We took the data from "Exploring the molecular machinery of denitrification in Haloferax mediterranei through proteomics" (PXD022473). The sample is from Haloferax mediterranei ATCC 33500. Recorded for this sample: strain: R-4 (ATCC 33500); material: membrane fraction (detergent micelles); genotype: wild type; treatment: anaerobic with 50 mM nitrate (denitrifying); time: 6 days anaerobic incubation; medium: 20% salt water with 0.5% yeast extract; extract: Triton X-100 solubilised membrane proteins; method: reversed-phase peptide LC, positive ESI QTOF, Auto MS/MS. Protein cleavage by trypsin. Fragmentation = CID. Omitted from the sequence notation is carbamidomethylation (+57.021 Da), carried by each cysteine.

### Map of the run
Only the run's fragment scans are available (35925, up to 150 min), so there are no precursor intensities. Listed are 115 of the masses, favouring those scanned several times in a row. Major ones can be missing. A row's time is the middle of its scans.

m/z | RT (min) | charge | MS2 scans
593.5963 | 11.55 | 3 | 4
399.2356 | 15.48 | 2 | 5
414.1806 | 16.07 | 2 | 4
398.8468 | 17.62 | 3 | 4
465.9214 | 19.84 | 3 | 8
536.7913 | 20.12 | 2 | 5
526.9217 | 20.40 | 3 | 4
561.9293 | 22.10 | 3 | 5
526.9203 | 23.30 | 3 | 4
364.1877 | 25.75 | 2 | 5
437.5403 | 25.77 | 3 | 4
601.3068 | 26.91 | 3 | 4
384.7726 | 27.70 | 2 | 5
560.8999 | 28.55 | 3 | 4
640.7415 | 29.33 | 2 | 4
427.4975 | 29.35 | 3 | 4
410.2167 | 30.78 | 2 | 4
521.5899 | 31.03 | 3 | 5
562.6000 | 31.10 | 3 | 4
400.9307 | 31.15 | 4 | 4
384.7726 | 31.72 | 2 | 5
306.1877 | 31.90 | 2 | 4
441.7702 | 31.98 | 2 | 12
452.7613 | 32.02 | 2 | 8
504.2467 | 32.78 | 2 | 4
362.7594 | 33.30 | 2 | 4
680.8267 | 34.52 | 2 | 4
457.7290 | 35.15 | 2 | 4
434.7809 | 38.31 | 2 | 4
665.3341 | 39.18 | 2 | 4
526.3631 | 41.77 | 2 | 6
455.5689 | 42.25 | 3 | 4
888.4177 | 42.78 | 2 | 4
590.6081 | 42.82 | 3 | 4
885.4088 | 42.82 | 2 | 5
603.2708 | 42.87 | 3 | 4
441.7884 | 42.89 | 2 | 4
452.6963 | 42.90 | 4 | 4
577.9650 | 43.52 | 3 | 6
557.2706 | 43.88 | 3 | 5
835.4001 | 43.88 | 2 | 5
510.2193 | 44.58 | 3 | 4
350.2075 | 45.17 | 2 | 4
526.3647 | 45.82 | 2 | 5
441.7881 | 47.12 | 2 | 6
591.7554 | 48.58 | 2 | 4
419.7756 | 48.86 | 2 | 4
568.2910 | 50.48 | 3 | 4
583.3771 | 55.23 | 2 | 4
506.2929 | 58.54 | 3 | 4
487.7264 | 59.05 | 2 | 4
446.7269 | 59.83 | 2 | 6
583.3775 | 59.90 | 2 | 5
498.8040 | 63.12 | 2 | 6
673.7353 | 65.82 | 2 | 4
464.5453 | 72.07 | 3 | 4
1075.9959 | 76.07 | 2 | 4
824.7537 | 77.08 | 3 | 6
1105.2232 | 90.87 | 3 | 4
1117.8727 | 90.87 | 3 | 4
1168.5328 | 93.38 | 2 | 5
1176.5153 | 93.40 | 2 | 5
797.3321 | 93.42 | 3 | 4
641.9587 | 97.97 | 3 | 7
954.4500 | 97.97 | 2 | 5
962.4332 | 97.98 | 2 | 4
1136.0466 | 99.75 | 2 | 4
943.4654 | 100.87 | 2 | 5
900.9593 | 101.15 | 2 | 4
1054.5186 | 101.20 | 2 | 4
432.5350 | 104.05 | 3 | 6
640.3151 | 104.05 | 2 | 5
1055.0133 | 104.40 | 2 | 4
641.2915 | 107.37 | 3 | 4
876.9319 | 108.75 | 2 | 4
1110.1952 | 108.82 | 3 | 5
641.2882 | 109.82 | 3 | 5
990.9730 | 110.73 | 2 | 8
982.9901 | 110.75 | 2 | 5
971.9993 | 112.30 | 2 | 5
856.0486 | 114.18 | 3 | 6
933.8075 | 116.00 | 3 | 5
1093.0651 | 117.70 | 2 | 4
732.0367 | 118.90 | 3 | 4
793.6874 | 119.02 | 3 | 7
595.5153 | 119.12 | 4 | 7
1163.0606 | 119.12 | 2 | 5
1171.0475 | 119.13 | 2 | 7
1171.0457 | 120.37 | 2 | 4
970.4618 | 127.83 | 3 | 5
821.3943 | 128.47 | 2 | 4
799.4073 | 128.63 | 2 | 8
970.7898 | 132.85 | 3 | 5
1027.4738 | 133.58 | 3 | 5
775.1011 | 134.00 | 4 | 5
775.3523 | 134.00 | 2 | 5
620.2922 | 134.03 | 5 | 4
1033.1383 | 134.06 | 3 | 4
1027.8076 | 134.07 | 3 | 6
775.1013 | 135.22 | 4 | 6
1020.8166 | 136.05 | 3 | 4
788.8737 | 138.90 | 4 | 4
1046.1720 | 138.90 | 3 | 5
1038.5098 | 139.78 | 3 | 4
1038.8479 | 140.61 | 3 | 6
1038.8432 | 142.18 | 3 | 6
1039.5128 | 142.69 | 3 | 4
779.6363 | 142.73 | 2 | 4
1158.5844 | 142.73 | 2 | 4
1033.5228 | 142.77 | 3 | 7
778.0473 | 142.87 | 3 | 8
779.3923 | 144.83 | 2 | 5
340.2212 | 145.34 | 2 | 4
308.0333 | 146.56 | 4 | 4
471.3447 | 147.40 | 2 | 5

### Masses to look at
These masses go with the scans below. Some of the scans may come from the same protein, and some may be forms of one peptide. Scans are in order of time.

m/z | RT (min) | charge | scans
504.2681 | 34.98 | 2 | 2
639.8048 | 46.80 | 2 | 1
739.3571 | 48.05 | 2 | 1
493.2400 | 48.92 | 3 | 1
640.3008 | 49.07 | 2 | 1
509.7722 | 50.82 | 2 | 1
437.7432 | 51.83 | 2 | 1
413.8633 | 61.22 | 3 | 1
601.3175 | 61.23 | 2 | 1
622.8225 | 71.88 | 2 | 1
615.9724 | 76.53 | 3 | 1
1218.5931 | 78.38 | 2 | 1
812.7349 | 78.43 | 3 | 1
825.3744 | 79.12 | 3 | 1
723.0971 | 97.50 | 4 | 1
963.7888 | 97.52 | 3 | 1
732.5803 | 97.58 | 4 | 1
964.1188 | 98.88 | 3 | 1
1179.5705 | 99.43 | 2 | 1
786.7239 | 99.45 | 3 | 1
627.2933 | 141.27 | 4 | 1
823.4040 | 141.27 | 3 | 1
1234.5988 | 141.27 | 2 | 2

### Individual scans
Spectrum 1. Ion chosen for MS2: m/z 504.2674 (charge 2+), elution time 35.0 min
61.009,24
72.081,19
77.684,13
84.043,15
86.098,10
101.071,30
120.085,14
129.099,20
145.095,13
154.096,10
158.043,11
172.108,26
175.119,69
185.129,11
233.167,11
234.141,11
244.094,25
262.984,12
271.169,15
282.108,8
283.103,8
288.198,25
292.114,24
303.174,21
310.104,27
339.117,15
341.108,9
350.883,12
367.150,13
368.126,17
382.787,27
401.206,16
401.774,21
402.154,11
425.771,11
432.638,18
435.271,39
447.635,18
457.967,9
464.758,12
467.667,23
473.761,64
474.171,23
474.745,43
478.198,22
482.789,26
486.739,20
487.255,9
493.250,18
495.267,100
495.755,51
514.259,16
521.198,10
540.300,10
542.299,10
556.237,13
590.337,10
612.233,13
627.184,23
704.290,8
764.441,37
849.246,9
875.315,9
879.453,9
Peak labels: 84.043: immonium Q-NH3, 86.098: immonium L/I, 101.071: a1, 175.119: y1, 244.094: b2, 435.271: y3, 495.267: prec-H2O++, 495.755: prec-NH3++, 556.237: b5-NH3, 764.441: y6
Suggested sequence: QDTGK[+43.0058]FLR (confidence 90%)
Protein: Respiratory nitrate reductase subunit alpha (narG, I3R9M9)

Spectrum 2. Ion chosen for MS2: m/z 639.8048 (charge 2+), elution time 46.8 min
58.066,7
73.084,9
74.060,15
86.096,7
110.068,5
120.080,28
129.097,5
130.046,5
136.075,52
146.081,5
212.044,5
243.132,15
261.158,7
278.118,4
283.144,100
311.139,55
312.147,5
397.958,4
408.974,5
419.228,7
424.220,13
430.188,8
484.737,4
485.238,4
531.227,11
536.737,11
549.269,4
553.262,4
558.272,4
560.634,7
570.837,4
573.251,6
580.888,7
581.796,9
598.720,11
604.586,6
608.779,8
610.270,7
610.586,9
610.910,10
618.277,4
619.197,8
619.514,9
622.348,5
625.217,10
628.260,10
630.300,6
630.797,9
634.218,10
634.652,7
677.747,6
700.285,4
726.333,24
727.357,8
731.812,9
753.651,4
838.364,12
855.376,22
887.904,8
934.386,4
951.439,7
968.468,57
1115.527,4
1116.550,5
Peak labels: 74.060: immonium T, 86.096: immonium L/I, 120.080: immonium F, 136.075: immonium Y, 243.132: internal LE, 261.158: internal FL, 283.144: a2, 311.139: b2, 419.228: y4, 424.220: b3, 484.737: y9++, 485.238: y9++ isotope, 549.269: y10-H2O++, 553.262: b4, 558.272: y10++, 630.797: prec-H2O++, 726.333: y7, 838.364: y8-NH3, 855.376: y8, 951.439: y9-NH3, 968.468: y9, 1115.527: y10
Suggested sequence: YFLESGYNGTK (confidence 98%)
Protein: Respiratory nitrate reductase subunit alpha (narG, I3R9M9)

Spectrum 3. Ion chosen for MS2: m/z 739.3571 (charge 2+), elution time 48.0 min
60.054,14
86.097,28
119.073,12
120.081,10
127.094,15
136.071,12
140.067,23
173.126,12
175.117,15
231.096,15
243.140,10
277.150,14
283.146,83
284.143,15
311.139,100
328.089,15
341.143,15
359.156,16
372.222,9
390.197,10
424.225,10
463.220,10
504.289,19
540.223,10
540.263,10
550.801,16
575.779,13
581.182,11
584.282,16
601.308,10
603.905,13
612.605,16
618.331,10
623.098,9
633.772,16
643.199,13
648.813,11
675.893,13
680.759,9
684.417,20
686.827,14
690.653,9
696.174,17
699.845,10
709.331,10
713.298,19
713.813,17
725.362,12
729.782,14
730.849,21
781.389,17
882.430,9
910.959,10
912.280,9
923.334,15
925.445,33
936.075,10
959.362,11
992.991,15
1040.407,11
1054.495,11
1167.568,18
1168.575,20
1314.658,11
Compared with scan 2, the neutral mass is about 199.10 Da heavier. The peaks in common include scan 2's b2 and b3. Moved by the same mass, divided by the ion's charge: that scan's y4 to 618.331 (y5 here), y7 to 925.445 (y8 here), y8 to 1054.495 (y9 here), y9 to 1167.568 (y10 here), y9++ to 584.282 (y10++ here).
Peak labels: 86.097: immonium L/I, 120.081: immonium F, 175.117: y1, 283.146: a2, 311.139: b2, 424.225: b3, 463.220: y8++, 504.289: y4, 575.779: y10-NH3++, 584.282: y10++, 601.308: y5-NH3, 618.331: y5, 648.813: y11-H2O++, 730.849: prec-NH3++, 781.389: y6, 925.445: y8, 1054.495: y9, 1167.568: y10, 1168.575: y10 isotope, 1314.658: y11
Suggested sequence: YFLESGYNGTK[+43.0058]R (confidence 80%) or something unlisted (confidence 20%)
Protein: Respiratory nitrate reductase subunit alpha (narG, I3R9M9), if the peptide is right

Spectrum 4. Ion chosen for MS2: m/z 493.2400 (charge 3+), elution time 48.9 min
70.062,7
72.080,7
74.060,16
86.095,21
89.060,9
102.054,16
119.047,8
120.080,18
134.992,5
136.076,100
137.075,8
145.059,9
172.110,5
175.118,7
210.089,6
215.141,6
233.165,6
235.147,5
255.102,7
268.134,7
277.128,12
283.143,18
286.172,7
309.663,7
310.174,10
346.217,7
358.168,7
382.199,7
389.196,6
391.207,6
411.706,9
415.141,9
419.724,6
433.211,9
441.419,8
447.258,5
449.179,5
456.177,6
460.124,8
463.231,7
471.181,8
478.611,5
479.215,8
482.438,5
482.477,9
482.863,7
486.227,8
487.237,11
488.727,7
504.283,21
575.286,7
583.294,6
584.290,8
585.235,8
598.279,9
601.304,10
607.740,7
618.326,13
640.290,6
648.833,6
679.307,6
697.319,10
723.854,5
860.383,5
Peak labels: 74.060: immonium T, 86.095: immonium L/I, 102.054: immonium E, 120.080: immonium F, 136.076: immonium Y, 145.059: internal SG, 175.118: y1, 283.143: a2, 309.663: y5++, 346.217: y2, 382.199: y6-H2O++, 391.207: y6++, 463.231: y8++, 487.237: prec-H2O+++, 504.283: y4, 575.286: y10-H2O++, 584.290: y10++, 601.304: y5-NH3, 618.326: y5, 640.290: b5, 648.833: y11-H2O++, 679.307: b6-H2O, 697.319: b6, 860.383: b7
Suggested sequence: YFLESGYNGTK[+43.0058]R (confidence 90%)
Protein: Respiratory nitrate reductase subunit alpha (narG, I3R9M9)

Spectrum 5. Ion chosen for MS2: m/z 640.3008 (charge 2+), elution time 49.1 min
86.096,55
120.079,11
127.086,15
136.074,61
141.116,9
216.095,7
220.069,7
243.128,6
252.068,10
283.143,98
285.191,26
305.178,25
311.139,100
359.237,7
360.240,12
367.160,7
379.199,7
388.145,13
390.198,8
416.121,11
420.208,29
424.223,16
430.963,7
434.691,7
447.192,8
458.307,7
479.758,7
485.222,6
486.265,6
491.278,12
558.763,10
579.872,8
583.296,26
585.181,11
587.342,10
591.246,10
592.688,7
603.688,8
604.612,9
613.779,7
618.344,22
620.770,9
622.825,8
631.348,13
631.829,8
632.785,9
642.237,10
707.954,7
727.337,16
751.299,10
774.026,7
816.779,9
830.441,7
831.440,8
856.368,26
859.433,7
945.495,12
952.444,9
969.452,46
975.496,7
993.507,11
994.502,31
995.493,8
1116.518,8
Compared with scan 2, the neutral mass is about 0.99 Da heavier. Shared peaks include that scan's b2 and b3. Moved by the same mass, divided by the ion's charge: scan 2's y8 to 856.368, y9 to 969.452, y10 to 1116.518, y10++ to 558.763.
Peak labels: 86.096: immonium L/I, 120.079: immonium F, 136.074: immonium Y, 283.143: a2, 305.178: y3, 311.139: b2, 420.208: y4, 424.223: b3, 558.763: y10++, 856.368: y8, 969.452: y9, 1116.518: y10
Suggested sequence: YFLESGYN[+0.9840]GTK (confidence 99%)
Protein: Respiratory nitrate reductase subunit alpha (narG, I3R9M9)

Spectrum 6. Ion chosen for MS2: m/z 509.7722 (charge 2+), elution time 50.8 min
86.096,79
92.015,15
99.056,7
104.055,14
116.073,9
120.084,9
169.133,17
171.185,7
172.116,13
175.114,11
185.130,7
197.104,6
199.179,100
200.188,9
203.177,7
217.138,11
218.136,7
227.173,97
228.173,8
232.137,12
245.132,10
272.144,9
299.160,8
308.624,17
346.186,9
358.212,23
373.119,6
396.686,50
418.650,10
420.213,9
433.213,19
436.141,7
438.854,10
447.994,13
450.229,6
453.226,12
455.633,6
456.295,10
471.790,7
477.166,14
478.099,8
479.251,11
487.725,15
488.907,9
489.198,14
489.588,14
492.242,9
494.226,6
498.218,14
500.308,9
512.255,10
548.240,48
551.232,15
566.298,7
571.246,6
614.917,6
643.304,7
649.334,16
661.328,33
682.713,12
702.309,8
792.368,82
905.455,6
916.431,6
Peak labels: 86.096: immonium L/I, 104.055: immonium M, 199.179: a2, 217.138: internal LM-CO, 227.173: b2, 232.137: y2, 245.132: internal LM, 346.186: y3, 358.212: b3, 396.686: y7++, 433.213: y4, 453.226: y8++, 548.240: y5, 643.304: y6-H2O, 661.328: y6, 792.368: y7, 905.455: y8
Suggested sequence: LLMLDSNGR (confidence 99%)
Protein: Respiratory nitrate reductase subunit alpha (narG, I3R9M9)

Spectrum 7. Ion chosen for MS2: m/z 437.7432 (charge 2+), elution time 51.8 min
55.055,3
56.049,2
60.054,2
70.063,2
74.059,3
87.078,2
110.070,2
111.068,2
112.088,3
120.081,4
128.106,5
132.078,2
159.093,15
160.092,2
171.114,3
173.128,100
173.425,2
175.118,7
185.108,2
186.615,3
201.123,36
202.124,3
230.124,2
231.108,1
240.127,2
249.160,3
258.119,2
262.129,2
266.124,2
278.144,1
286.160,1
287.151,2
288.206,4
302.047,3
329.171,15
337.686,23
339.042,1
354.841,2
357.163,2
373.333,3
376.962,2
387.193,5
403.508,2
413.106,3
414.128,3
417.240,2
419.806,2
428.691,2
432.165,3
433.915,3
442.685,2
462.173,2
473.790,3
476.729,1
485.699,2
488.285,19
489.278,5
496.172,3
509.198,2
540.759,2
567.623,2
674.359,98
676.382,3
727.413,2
Peak labels: 74.059: a1, 112.088: immonium R-NH3, 159.093: immonium W, 173.128: a2, 175.118: y1, 201.123: b2, 288.206: y2, 329.171: y5-NH3++, 337.686: y5++, 417.240: y3, 488.285: y4, 674.359: y5
Suggested sequence: TVWAELR (confidence 90%)
Protein: Respiratory nitrate reductase subunit alpha (narG, I3R9M9)

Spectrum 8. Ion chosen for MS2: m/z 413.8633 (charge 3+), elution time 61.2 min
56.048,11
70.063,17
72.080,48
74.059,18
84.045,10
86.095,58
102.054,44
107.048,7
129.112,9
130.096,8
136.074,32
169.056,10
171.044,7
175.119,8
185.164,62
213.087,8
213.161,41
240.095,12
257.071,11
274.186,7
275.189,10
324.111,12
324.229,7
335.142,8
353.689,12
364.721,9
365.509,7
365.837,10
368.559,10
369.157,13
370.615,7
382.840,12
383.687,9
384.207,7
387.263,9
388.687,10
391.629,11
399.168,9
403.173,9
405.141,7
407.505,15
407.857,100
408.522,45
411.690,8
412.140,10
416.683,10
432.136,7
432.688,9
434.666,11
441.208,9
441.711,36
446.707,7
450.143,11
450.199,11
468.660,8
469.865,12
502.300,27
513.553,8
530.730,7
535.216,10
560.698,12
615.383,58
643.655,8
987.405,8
Peak labels: no ion series assigned
Suggested sequence: no confident match

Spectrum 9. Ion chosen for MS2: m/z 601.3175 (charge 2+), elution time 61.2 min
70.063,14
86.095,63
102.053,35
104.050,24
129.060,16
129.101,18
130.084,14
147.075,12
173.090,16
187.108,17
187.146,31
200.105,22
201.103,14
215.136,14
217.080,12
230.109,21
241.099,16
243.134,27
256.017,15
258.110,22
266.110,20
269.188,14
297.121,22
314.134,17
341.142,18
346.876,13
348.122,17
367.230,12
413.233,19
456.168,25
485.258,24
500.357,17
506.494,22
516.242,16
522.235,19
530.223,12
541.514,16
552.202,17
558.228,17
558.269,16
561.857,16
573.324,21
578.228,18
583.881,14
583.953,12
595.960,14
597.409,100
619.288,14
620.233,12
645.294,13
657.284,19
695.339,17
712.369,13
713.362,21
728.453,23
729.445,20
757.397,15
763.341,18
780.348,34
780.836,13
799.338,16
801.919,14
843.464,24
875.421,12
Peak labels: 70.063: immonium P, 86.095: immonium L/I, 102.053: a1, 258.110: b2, 341.142: b3-H2O, 348.122: internal TDM, 413.233: y7-H2O++, 456.168: b4-H2O, 500.357: y4, 597.409: y5, 728.453: y6, 843.464: y7
Suggested sequence: EQTDMPLLVR (confidence 99%)
Protein: Respiratory nitrate reductase subunit alpha (narG, I3R9M9)

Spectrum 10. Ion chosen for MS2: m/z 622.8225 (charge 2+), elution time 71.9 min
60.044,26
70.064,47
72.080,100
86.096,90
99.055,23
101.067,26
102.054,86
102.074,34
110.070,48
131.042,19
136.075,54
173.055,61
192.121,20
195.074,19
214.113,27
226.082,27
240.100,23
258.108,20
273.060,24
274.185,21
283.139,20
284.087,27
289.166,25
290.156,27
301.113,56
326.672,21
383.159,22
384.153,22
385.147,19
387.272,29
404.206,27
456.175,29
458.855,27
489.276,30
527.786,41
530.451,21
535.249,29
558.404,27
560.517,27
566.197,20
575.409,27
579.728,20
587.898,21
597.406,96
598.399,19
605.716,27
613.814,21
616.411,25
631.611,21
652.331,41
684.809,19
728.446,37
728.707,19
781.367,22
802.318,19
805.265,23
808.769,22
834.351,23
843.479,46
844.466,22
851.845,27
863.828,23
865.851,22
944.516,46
Compared with scan 9, the neutral mass is about 43.01 Da heavier. Shared peaks include scan 9's y5, y6 and y7. Shifted by that mass: that scan's b2 to 301.113.
Peak labels: 70.064: immonium P, 72.080: immonium V, 86.096: immonium L/I, 102.054: immonium E, 173.055: b1, 274.185: y2, 284.087: b2-NH3, 301.113: b2, 384.153: b3-H2O, 387.272: y3, 527.786: y9-H2O++, 597.406: y5, 613.814: prec-H2O++, 728.446: y6, 843.479: y7, 944.516: y8
Suggested sequence: [+43.0058]-EQTDMPLLVR (confidence 90%)
Protein: Respiratory nitrate reductase subunit alpha (narG, I3R9M9)

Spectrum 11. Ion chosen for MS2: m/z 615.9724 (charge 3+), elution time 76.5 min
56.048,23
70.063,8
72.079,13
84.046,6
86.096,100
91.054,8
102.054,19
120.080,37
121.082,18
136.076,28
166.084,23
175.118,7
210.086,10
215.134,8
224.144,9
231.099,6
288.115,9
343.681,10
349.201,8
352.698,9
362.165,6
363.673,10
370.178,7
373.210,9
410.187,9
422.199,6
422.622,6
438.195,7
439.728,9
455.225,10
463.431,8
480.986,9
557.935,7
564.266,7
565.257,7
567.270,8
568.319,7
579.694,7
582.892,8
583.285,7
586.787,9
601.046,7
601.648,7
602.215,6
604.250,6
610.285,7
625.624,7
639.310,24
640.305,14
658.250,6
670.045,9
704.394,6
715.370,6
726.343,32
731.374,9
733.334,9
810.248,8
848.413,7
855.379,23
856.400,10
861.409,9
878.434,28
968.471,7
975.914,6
Peak labels: 70.063: immonium P, 84.046: immonium E-H2O, 86.096: immonium L/I, 102.054: immonium E, 120.080: immonium F, 136.076: immonium Y, 363.673: y7++, 439.728: b7++, 455.225: internal PDAK[+43.0058], 564.266: y5-H2O, 565.257: y5-NH3, 568.319: b5, 610.285: prec-NH3+++, 639.310: y6, 726.343: y7, 731.374: b6, 855.379: y8, 861.409: b7-NH3, 878.434: b7, 968.471: y9
Suggested sequence: IPDAK[+43.0058]YFLESGYNGTK (confidence 20%) or [+43.0058]-IPDAKYFLESGYNGTK (confidence 15%) or something unlisted (confidence 65%)
The site of the modification is ambiguous.
Protein: Respiratory nitrate reductase subunit alpha (narG, I3R9M9), if the peptide is right

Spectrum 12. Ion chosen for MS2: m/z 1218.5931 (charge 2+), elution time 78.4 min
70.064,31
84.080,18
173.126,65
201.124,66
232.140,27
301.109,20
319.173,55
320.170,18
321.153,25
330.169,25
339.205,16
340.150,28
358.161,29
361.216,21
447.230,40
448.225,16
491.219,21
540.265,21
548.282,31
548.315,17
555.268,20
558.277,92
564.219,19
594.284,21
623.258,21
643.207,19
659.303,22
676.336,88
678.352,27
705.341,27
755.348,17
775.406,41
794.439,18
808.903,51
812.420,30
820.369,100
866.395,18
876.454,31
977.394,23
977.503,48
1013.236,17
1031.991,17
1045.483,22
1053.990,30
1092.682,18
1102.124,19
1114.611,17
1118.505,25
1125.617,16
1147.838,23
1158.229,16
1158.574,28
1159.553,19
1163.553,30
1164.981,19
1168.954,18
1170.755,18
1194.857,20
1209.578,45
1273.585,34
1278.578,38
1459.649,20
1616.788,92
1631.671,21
Peak labels: 70.064: immonium P, 173.126: a2, 201.124: b2, 232.140: y2, 319.173: y3, 330.169: b3, 339.205: internal PQL, 340.150: internal ELD-H2O, 358.161: internal ELD, 447.230: y4, 540.265: b5-H2O, 548.282: y5, 558.277: b5, 659.303: y6-NH3, 676.336: y6, 705.341: b6, 775.406: y7, 808.903: y15++, 820.369: b7, 866.395: y16++, 876.454: y8, 977.503: y9, 1045.483: b9, 1053.990: y19++, 1118.505: y20++, 1158.574: b10, 1163.553: y11, 1209.578: prec-H2O++, 1273.585: b11, 1278.578: y12, 1459.649: b13, 1616.788: y15
Suggested sequence: SIELDFDPQLDGETTVQTQSGR (confidence 90%)
Protein: Respiratory nitrate reductase subunit alpha (narG, I3R9M9)

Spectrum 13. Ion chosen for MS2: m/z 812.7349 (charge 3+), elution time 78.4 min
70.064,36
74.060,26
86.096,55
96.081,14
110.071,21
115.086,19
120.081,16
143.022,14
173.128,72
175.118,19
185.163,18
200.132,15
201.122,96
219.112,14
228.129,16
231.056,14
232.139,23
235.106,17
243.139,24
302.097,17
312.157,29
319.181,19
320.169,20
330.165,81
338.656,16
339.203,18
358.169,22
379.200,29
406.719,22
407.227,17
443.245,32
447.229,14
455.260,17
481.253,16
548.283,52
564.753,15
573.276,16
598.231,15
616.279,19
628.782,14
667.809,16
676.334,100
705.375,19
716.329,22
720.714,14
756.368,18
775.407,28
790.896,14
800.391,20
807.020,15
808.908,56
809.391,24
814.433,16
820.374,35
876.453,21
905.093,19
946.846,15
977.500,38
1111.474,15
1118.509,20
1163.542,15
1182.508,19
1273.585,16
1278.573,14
Same neutral mass as scan 12, in a different charge state and at about the same time. Shared peaks include scan 12's y6, y7, y8, y9, y11, y12, y15++ and y20++.
Peak labels: 70.064: immonium P, 74.060: immonium T, 86.096: immonium L/I, 120.081: immonium F, 173.128: a2, 175.118: y1, 201.122: b2, 232.139: y2, 302.097: internal DGE, 312.157: b3-H2O, 330.165: b3, 339.203: internal PQL, 358.169: internal QTQ, 379.200: y7-H2O++, 443.245: b4, 447.229: y4, 548.283: y5, 573.276: y11-H2O++, 676.334: y6, 775.407: y7, 800.391: y15-NH3++, 808.908: y15++, 820.374: b7, 876.453: y8, 977.500: y9, 1118.509: y20++, 1163.542: y11, 1273.585: b11, 1278.573: y12
Suggested sequence: SIELDFDPQLDGETTVQTQSGR (confidence 90%)
Protein: Respiratory nitrate reductase subunit alpha (narG, I3R9M9)

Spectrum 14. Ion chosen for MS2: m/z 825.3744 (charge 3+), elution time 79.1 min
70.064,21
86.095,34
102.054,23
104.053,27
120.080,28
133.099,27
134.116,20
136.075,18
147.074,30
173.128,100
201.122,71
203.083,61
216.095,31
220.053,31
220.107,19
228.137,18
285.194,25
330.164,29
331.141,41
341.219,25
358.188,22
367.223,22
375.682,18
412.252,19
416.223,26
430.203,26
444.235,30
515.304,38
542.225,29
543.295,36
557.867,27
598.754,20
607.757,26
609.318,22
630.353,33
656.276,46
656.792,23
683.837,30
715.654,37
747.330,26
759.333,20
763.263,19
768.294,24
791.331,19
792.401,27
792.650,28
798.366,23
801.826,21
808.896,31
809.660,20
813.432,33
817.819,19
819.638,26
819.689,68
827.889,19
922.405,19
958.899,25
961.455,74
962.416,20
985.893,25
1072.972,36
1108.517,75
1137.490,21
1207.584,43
Peak labels: no ion series assigned
Suggested sequence: not identified

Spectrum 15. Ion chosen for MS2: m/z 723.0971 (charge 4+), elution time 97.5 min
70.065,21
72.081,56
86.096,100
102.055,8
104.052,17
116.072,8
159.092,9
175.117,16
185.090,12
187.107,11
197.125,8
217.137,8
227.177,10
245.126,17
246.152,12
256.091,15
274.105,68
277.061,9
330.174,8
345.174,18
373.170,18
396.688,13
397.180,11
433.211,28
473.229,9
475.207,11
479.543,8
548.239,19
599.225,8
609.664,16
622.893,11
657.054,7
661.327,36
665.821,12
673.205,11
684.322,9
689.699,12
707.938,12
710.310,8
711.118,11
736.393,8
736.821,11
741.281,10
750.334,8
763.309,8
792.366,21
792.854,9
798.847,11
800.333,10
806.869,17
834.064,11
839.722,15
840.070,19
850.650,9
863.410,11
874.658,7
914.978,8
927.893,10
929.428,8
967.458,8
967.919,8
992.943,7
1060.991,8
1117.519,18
Against scan 6, the neutral mass is about 1870.83 Da heavier. Shared peaks include scan 6's y4, y5, y6, y7 and y7++.
Peak labels: 70.065: immonium P, 72.081: immonium V, 86.096: immonium L/I, 102.055: immonium E, 104.052: immonium M, 159.092: immonium W, 175.117: y1, 185.090: internal PS, 187.107: internal SV, 256.091: b3-H2O, 274.105: b3, 345.174: a4, 373.170: b4, 396.688: y7++, 433.211: y4, 548.239: y5, 661.327: y6, 792.366: y7, 839.722: y22+++, 927.893: b17-NH3++, 992.943: b18++, 1117.519: y19++
Suggested sequence: ASDVPSVNTDADRPEWMLLMLDSNGR (confidence 90%)
Protein: Respiratory nitrate reductase subunit alpha (narG, I3R9M9)

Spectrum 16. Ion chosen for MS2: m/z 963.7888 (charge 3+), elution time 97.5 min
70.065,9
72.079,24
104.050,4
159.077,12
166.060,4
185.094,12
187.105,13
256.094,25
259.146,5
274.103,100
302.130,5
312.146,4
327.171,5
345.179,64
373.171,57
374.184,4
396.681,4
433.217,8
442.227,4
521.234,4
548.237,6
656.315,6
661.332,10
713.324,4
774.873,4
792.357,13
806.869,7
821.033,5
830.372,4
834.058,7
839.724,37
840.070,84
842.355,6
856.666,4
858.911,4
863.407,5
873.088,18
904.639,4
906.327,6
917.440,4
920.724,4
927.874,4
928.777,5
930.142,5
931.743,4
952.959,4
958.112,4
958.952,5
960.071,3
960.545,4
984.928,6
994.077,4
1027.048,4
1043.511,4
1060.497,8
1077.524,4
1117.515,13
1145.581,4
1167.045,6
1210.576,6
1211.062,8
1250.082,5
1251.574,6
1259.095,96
Same neutral mass as scan 15, at another charge and at about the same time. The peaks in common include scan 15's b3, b4, y4, y5, y6, y7, y7++ and y19++.
Peak labels: 70.065: immonium P, 72.079: immonium V, 104.050: immonium M, 159.077: b2, 185.094: internal PS, 256.094: b3-H2O, 274.103: b3, 345.179: a4, 373.171: b4, 396.681: y7++, 433.217: y4, 548.237: y5, 656.315: b7, 661.332: y6, 713.324: b14++, 792.357: y7, 958.112: prec-NH3+++, 1060.497: y18++, 1117.515: y19++, 1167.045: y20++, 1210.576: y21++, 1250.082: y22-H2O++, 1259.095: y22++
Suggested sequence: ASDVPSVNTDADRPEWMLLMLDSNGR (confidence 90%)
Protein: Respiratory nitrate reductase subunit alpha (narG, I3R9M9)

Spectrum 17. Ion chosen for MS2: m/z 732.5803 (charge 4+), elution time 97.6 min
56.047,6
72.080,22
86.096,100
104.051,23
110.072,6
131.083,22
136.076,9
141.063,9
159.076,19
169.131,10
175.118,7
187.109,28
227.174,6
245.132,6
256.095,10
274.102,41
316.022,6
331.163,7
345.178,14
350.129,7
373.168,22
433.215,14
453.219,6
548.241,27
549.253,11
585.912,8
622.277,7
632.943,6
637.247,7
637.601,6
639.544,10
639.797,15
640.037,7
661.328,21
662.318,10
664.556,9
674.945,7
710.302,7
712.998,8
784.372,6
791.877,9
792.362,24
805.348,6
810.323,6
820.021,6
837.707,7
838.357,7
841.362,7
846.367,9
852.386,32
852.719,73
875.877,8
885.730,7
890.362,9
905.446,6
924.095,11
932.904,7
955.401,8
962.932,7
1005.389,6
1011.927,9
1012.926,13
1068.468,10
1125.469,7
Peak labels: 72.080: immonium V, 86.096: immonium L/I, 104.051: immonium M, 131.083: a2, 159.076: b2, 175.118: y1, 187.109: internal SV, 227.174: internal LL, 245.132: internal ML, 256.095: b3-H2O, 274.102: b3, 331.163: y6++, 345.178: a4, 373.168: b4, 433.215: y4, 548.241: y5, 661.328: y6, 792.362: y7, 820.021: y21+++, 852.386: y22+++, 852.719: y22+++ isotope, 905.446: y8, 955.401: b17++, 1011.927: b18++, 1068.468: b19++, 1125.469: b20-NH3++
Suggested sequence: ASDVPSVNTDADRPEWMLLMLDSNGR plus a calcium ion in place of two protons (+37.947 Da), site not determined (confidence 40%) or something unlisted (confidence 60%)
Protein: Respiratory nitrate reductase subunit alpha (narG, I3R9M9), if the peptide is right

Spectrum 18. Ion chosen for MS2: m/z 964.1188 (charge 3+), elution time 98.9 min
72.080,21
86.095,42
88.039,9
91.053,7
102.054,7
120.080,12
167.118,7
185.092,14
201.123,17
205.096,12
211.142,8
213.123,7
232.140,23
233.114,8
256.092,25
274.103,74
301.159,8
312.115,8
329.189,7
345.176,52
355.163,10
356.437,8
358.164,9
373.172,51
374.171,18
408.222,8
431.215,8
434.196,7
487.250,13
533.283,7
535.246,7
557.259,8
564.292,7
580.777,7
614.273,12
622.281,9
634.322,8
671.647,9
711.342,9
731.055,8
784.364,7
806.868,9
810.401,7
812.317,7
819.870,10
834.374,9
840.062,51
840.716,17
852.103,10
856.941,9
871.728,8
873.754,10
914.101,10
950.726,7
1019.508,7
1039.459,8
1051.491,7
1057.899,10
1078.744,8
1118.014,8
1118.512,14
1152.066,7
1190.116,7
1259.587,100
Relative to scan 15, this peptide measures about 0.98 Da heavier. Shared peaks include that scan's b3 and b4. Moved by the same mass, divided by the ion's charge: scan 15's y4 to 434.196, y19++ to 1118.014.
Peak labels: 72.080: immonium V, 86.095: immonium L/I, 88.039: immonium D, 102.054: immonium E, 185.092: internal PS, 232.140: y2, 256.092: b3-H2O, 274.103: b3, 345.176: a4, 355.163: b4-H2O, 373.172: b4, 434.196: y4, 557.259: b6, 1019.508: y9, 1039.459: b11-H2O, 1118.014: y19++, 1118.512: y19++ isotope, 1259.587: y22++
Suggested sequence: ASDVPSVNTDADRPEWMLLMLDSN[+0.9840]GR (confidence 85%) or something unlisted (confidence 15%)
Protein: Respiratory nitrate reductase subunit alpha (narG, I3R9M9)

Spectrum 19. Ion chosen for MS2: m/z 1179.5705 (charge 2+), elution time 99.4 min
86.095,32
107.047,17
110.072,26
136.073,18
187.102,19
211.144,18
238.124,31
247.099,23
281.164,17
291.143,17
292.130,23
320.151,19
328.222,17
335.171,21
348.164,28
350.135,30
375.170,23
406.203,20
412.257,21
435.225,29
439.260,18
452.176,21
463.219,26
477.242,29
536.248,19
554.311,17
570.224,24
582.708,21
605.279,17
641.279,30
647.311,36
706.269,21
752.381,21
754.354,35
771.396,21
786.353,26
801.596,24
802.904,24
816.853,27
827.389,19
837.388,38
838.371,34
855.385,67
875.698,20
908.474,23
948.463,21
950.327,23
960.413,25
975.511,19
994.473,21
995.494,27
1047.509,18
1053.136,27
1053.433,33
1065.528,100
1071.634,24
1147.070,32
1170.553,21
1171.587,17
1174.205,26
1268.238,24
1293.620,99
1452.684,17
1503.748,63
Peak labels: 86.095: immonium L/I, 136.073: immonium Y, 292.130: internal SGF, 350.135: b3, 406.203: y4, 435.225: a4, 463.219: b4, 477.242: y5, 647.311: y13++, 752.381: y15++, 754.354: b7, 802.904: y16++, 827.389: a8, 837.388: b8-H2O, 855.385: b8, 948.463: y19++, 1047.509: b10-H2O, 1065.528: b10, 1170.553: prec-H2O++, 1293.620: y13, 1503.748: y15
Suggested sequence: YDAISGFTPIPAMSPVSFASGSR (confidence 90%)
Protein: Respiratory nitrate reductase subunit alpha (narG, I3R9M9)

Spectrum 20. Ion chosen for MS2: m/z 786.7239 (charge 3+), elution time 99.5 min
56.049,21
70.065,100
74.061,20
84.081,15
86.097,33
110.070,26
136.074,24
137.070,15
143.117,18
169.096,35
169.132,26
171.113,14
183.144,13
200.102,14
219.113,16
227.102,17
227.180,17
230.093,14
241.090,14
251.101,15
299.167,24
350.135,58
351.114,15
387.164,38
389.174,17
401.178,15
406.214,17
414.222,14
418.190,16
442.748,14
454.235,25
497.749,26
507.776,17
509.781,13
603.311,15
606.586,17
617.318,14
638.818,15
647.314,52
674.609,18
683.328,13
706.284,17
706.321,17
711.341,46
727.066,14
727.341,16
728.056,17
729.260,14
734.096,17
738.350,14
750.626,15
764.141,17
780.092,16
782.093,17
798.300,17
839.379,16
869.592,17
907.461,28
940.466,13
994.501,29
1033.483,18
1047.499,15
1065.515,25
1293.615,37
Same neutral mass as scan 19, in a different charge state and at about the same time. The peaks in common include scan 19's b3, b10, y13 and y13++.
Peak labels: 70.065: immonium P, 74.061: immonium T, 86.097: immonium L/I, 136.074: immonium Y, 251.101: a2, 350.135: b3, 389.174: y4-NH3, 454.235: y9++, 497.749: y10++, 647.314: y13++, 711.341: y7, 907.461: y9, 994.501: y10, 1047.499: b10-H2O, 1065.515: b10, 1293.615: y13
Suggested sequence: YDAISGFTPIPAMSPVSFASGSR (confidence 60%) or something unlisted (confidence 40%)
Protein: Respiratory nitrate reductase subunit alpha (narG, I3R9M9), if the peptide is right

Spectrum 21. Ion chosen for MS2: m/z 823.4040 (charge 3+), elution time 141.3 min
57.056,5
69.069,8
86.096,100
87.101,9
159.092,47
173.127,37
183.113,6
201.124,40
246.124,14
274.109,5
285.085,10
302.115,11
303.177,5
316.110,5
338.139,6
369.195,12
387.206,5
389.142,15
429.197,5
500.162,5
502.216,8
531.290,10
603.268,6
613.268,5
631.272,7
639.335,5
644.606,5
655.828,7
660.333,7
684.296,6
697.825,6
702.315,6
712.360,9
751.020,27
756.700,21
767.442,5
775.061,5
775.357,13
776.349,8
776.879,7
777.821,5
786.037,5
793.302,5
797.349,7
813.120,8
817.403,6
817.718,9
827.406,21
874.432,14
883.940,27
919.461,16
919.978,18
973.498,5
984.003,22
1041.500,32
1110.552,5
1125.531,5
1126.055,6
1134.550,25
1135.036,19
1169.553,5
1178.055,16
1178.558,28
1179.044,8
Peak labels: 86.096: immonium L/I, 159.092: immonium W, 173.127: a2, 183.113: b2-H2O, 201.124: b2, 302.115: internal WD, 303.177: y3, 369.195: b3-H2O, 387.206: b3, 389.142: internal SWD, 429.197: y8-NH3++, 531.290: y5, 613.268: b5-H2O, 631.272: b5, 655.828: y12++, 660.333: y6, 684.296: b6-H2O, 702.315: b6, 712.360: y13++, 756.700: y20+++, 775.357: y7, 776.879: y14++, 817.403: prec-H2O+++, 817.718: prec-NH3+++, 827.406: y15++, 874.432: y8, 883.940: y16++, 919.461: y17++, 973.498: y9, 984.003: y18++, 1041.500: y19++, 1110.552: y10, 1125.531: y20-H2O++, 1134.550: y20++, 1169.553: y21-NH3++, 1178.055: y21++, 1178.558: y21++ isotope
Suggested sequence: ISWDEALTEIAEHVVDEVEAGR (confidence 99%)
Protein: Respiratory nitrate reductase subunit alpha (narG, I3R9M9)

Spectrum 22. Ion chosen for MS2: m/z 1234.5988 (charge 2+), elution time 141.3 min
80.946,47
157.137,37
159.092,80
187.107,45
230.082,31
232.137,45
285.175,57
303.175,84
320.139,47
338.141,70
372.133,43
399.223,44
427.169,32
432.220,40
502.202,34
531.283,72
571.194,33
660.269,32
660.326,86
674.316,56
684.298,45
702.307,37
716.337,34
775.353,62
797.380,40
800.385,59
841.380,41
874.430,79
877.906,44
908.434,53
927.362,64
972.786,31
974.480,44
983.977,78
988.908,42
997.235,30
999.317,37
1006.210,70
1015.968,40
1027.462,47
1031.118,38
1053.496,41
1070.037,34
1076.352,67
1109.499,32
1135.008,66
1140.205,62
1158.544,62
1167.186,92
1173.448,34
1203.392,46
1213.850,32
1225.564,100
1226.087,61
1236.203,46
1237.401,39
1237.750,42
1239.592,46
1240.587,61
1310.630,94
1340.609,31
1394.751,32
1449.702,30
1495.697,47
Same neutral mass as scan 21, at another charge and at about the same time. Shared peaks include that scan's b6, y3, y5, y6, y7 and y8.
Peak labels: 159.092: immonium W, 232.137: y2, 303.175: y3, 338.141: internal AEH, 432.220: y4, 531.283: y5, 660.326: y6, 684.298: b6-H2O, 702.307: b6, 775.353: y7, 797.380: b7-H2O, 874.430: y8, 983.977: y18++, 1027.462: b9-H2O, 1158.544: b10, 1225.564: prec-H2O++, 1226.087: prec-NH3++, 1239.592: y11, 1240.587: y11 isotope, 1310.630: y12, 1340.609: b12-H2O, 1495.697: b13
Suggested sequence: ISWDEALTEIAEHVVDEVEAGR (confidence 99%)
Protein: Respiratory nitrate reductase subunit alpha (narG, I3R9M9)

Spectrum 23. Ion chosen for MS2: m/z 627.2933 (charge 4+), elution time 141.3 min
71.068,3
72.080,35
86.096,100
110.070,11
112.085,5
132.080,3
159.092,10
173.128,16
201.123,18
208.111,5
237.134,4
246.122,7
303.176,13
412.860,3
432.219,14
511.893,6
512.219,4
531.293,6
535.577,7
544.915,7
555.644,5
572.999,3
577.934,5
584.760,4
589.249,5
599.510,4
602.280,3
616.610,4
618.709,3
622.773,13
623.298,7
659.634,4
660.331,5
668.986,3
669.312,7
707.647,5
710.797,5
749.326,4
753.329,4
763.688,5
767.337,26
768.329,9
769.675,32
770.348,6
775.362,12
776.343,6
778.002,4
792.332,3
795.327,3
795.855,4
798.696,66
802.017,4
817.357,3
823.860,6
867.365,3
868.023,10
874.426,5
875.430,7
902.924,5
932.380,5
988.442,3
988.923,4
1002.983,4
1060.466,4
Against scan 21, this peptide measures about 37.95 Da heavier. The peaks in common include scan 21's b2, y3, y5, y6, y7 and y8. Shifted by that mass, divided by the ion's charge: scan 21's y14++ to 795.855, y16++ to 902.924, y18++ to 1002.983, y19++ to 1060.466.
Peak labels: 72.080: immonium V, 86.096: immonium L/I, 110.070: immonium H, 112.085: immonium R-NH3, 159.092: immonium W, 173.128: a2, 201.123: b2, 237.134: internal HV, 303.176: y3, 432.219: y4, 531.293: y5, 602.280: y16+++, 660.331: y6, 668.986: y18+++, 767.337: b13++, 775.362: y7, 795.855: y14++, 874.426: y8, 902.924: y16++, 988.442: b17++, 1002.983: y18++, 1060.466: y19++
Suggested sequence: ISWDEALTEIAEHVVDEVEAGR with a potassium ion in place of a proton (+37.956 Da); the site is not settled (confidence 90%)
Protein: Respiratory nitrate reductase subunit alpha (narG, I3R9M9)

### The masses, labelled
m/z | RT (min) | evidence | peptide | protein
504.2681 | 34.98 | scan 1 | QDTGK[+43.0058]FLR | narG
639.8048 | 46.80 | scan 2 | YFLESGYNGTK | narG
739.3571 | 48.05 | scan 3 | YFLESGYNGTK[+43.0058]R (uncertain) | narG, if the peptide is right
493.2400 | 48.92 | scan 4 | YFLESGYNGTK[+43.0058]R | narG
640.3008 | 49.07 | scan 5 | YFLESGYN[+0.9840]GTK | narG
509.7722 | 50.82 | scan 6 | LLMLDSNGR | narG
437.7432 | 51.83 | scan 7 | TVWAELR | narG
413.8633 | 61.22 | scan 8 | unassigned | -
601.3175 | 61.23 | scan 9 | EQTDMPLLVR | narG
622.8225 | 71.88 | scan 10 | [+43.0058]-EQTDMPLLVR | narG
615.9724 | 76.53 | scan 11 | IPDAK[+43.0058]YFLESGYNGTK (only a guess) | narG, if the peptide is right
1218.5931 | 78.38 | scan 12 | SIELDFDPQLDGETTVQTQSGR | narG
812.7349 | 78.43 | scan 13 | SIELDFDPQLDGETTVQTQSGR | narG
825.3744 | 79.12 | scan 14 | unassigned | -
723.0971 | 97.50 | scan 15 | ASDVPSVNTDADRPEWMLLMLDSNGR | narG
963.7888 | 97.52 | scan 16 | ASDVPSVNTDADRPEWMLLMLDSNGR | narG
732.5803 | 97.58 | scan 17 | ASDVPSVNTDADRPEWMLLMLDSNGR with a calcium ion in place of two protons (+37.947 Da) (unlocalised) (only a guess) | narG, if the peptide is right
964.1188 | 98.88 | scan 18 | ASDVPSVNTDADRPEWMLLMLDSN[+0.9840]GR | narG
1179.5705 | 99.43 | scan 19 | YDAISGFTPIPAMSPVSFASGSR | narG
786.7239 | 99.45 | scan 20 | YDAISGFTPIPAMSPVSFASGSR (uncertain) | narG, if the peptide is right
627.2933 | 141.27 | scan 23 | ISWDEALTEIAEHVVDEVEAGR with a potassium ion in place of a proton (+37.956 Da) (unlocalised) | narG
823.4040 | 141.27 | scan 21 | ISWDEALTEIAEHVVDEVEAGR | narG
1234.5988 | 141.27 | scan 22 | ISWDEALTEIAEHVVDEVEAGR | narG

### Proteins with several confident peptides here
- Scans 1, 2, 4, 5, 6, 7, 9, 10, 12, 13, 15, 16, 18, 19, 21, 22 and 23: 10 peptides of Respiratory nitrate reductase subunit alpha (narG, I3R9M9). These scans cover residues 187-231, 293-304, 353-396, 416-437 and 442-448 of its 984 residues. Scans 3, 11, 17 and 20 may belong here too.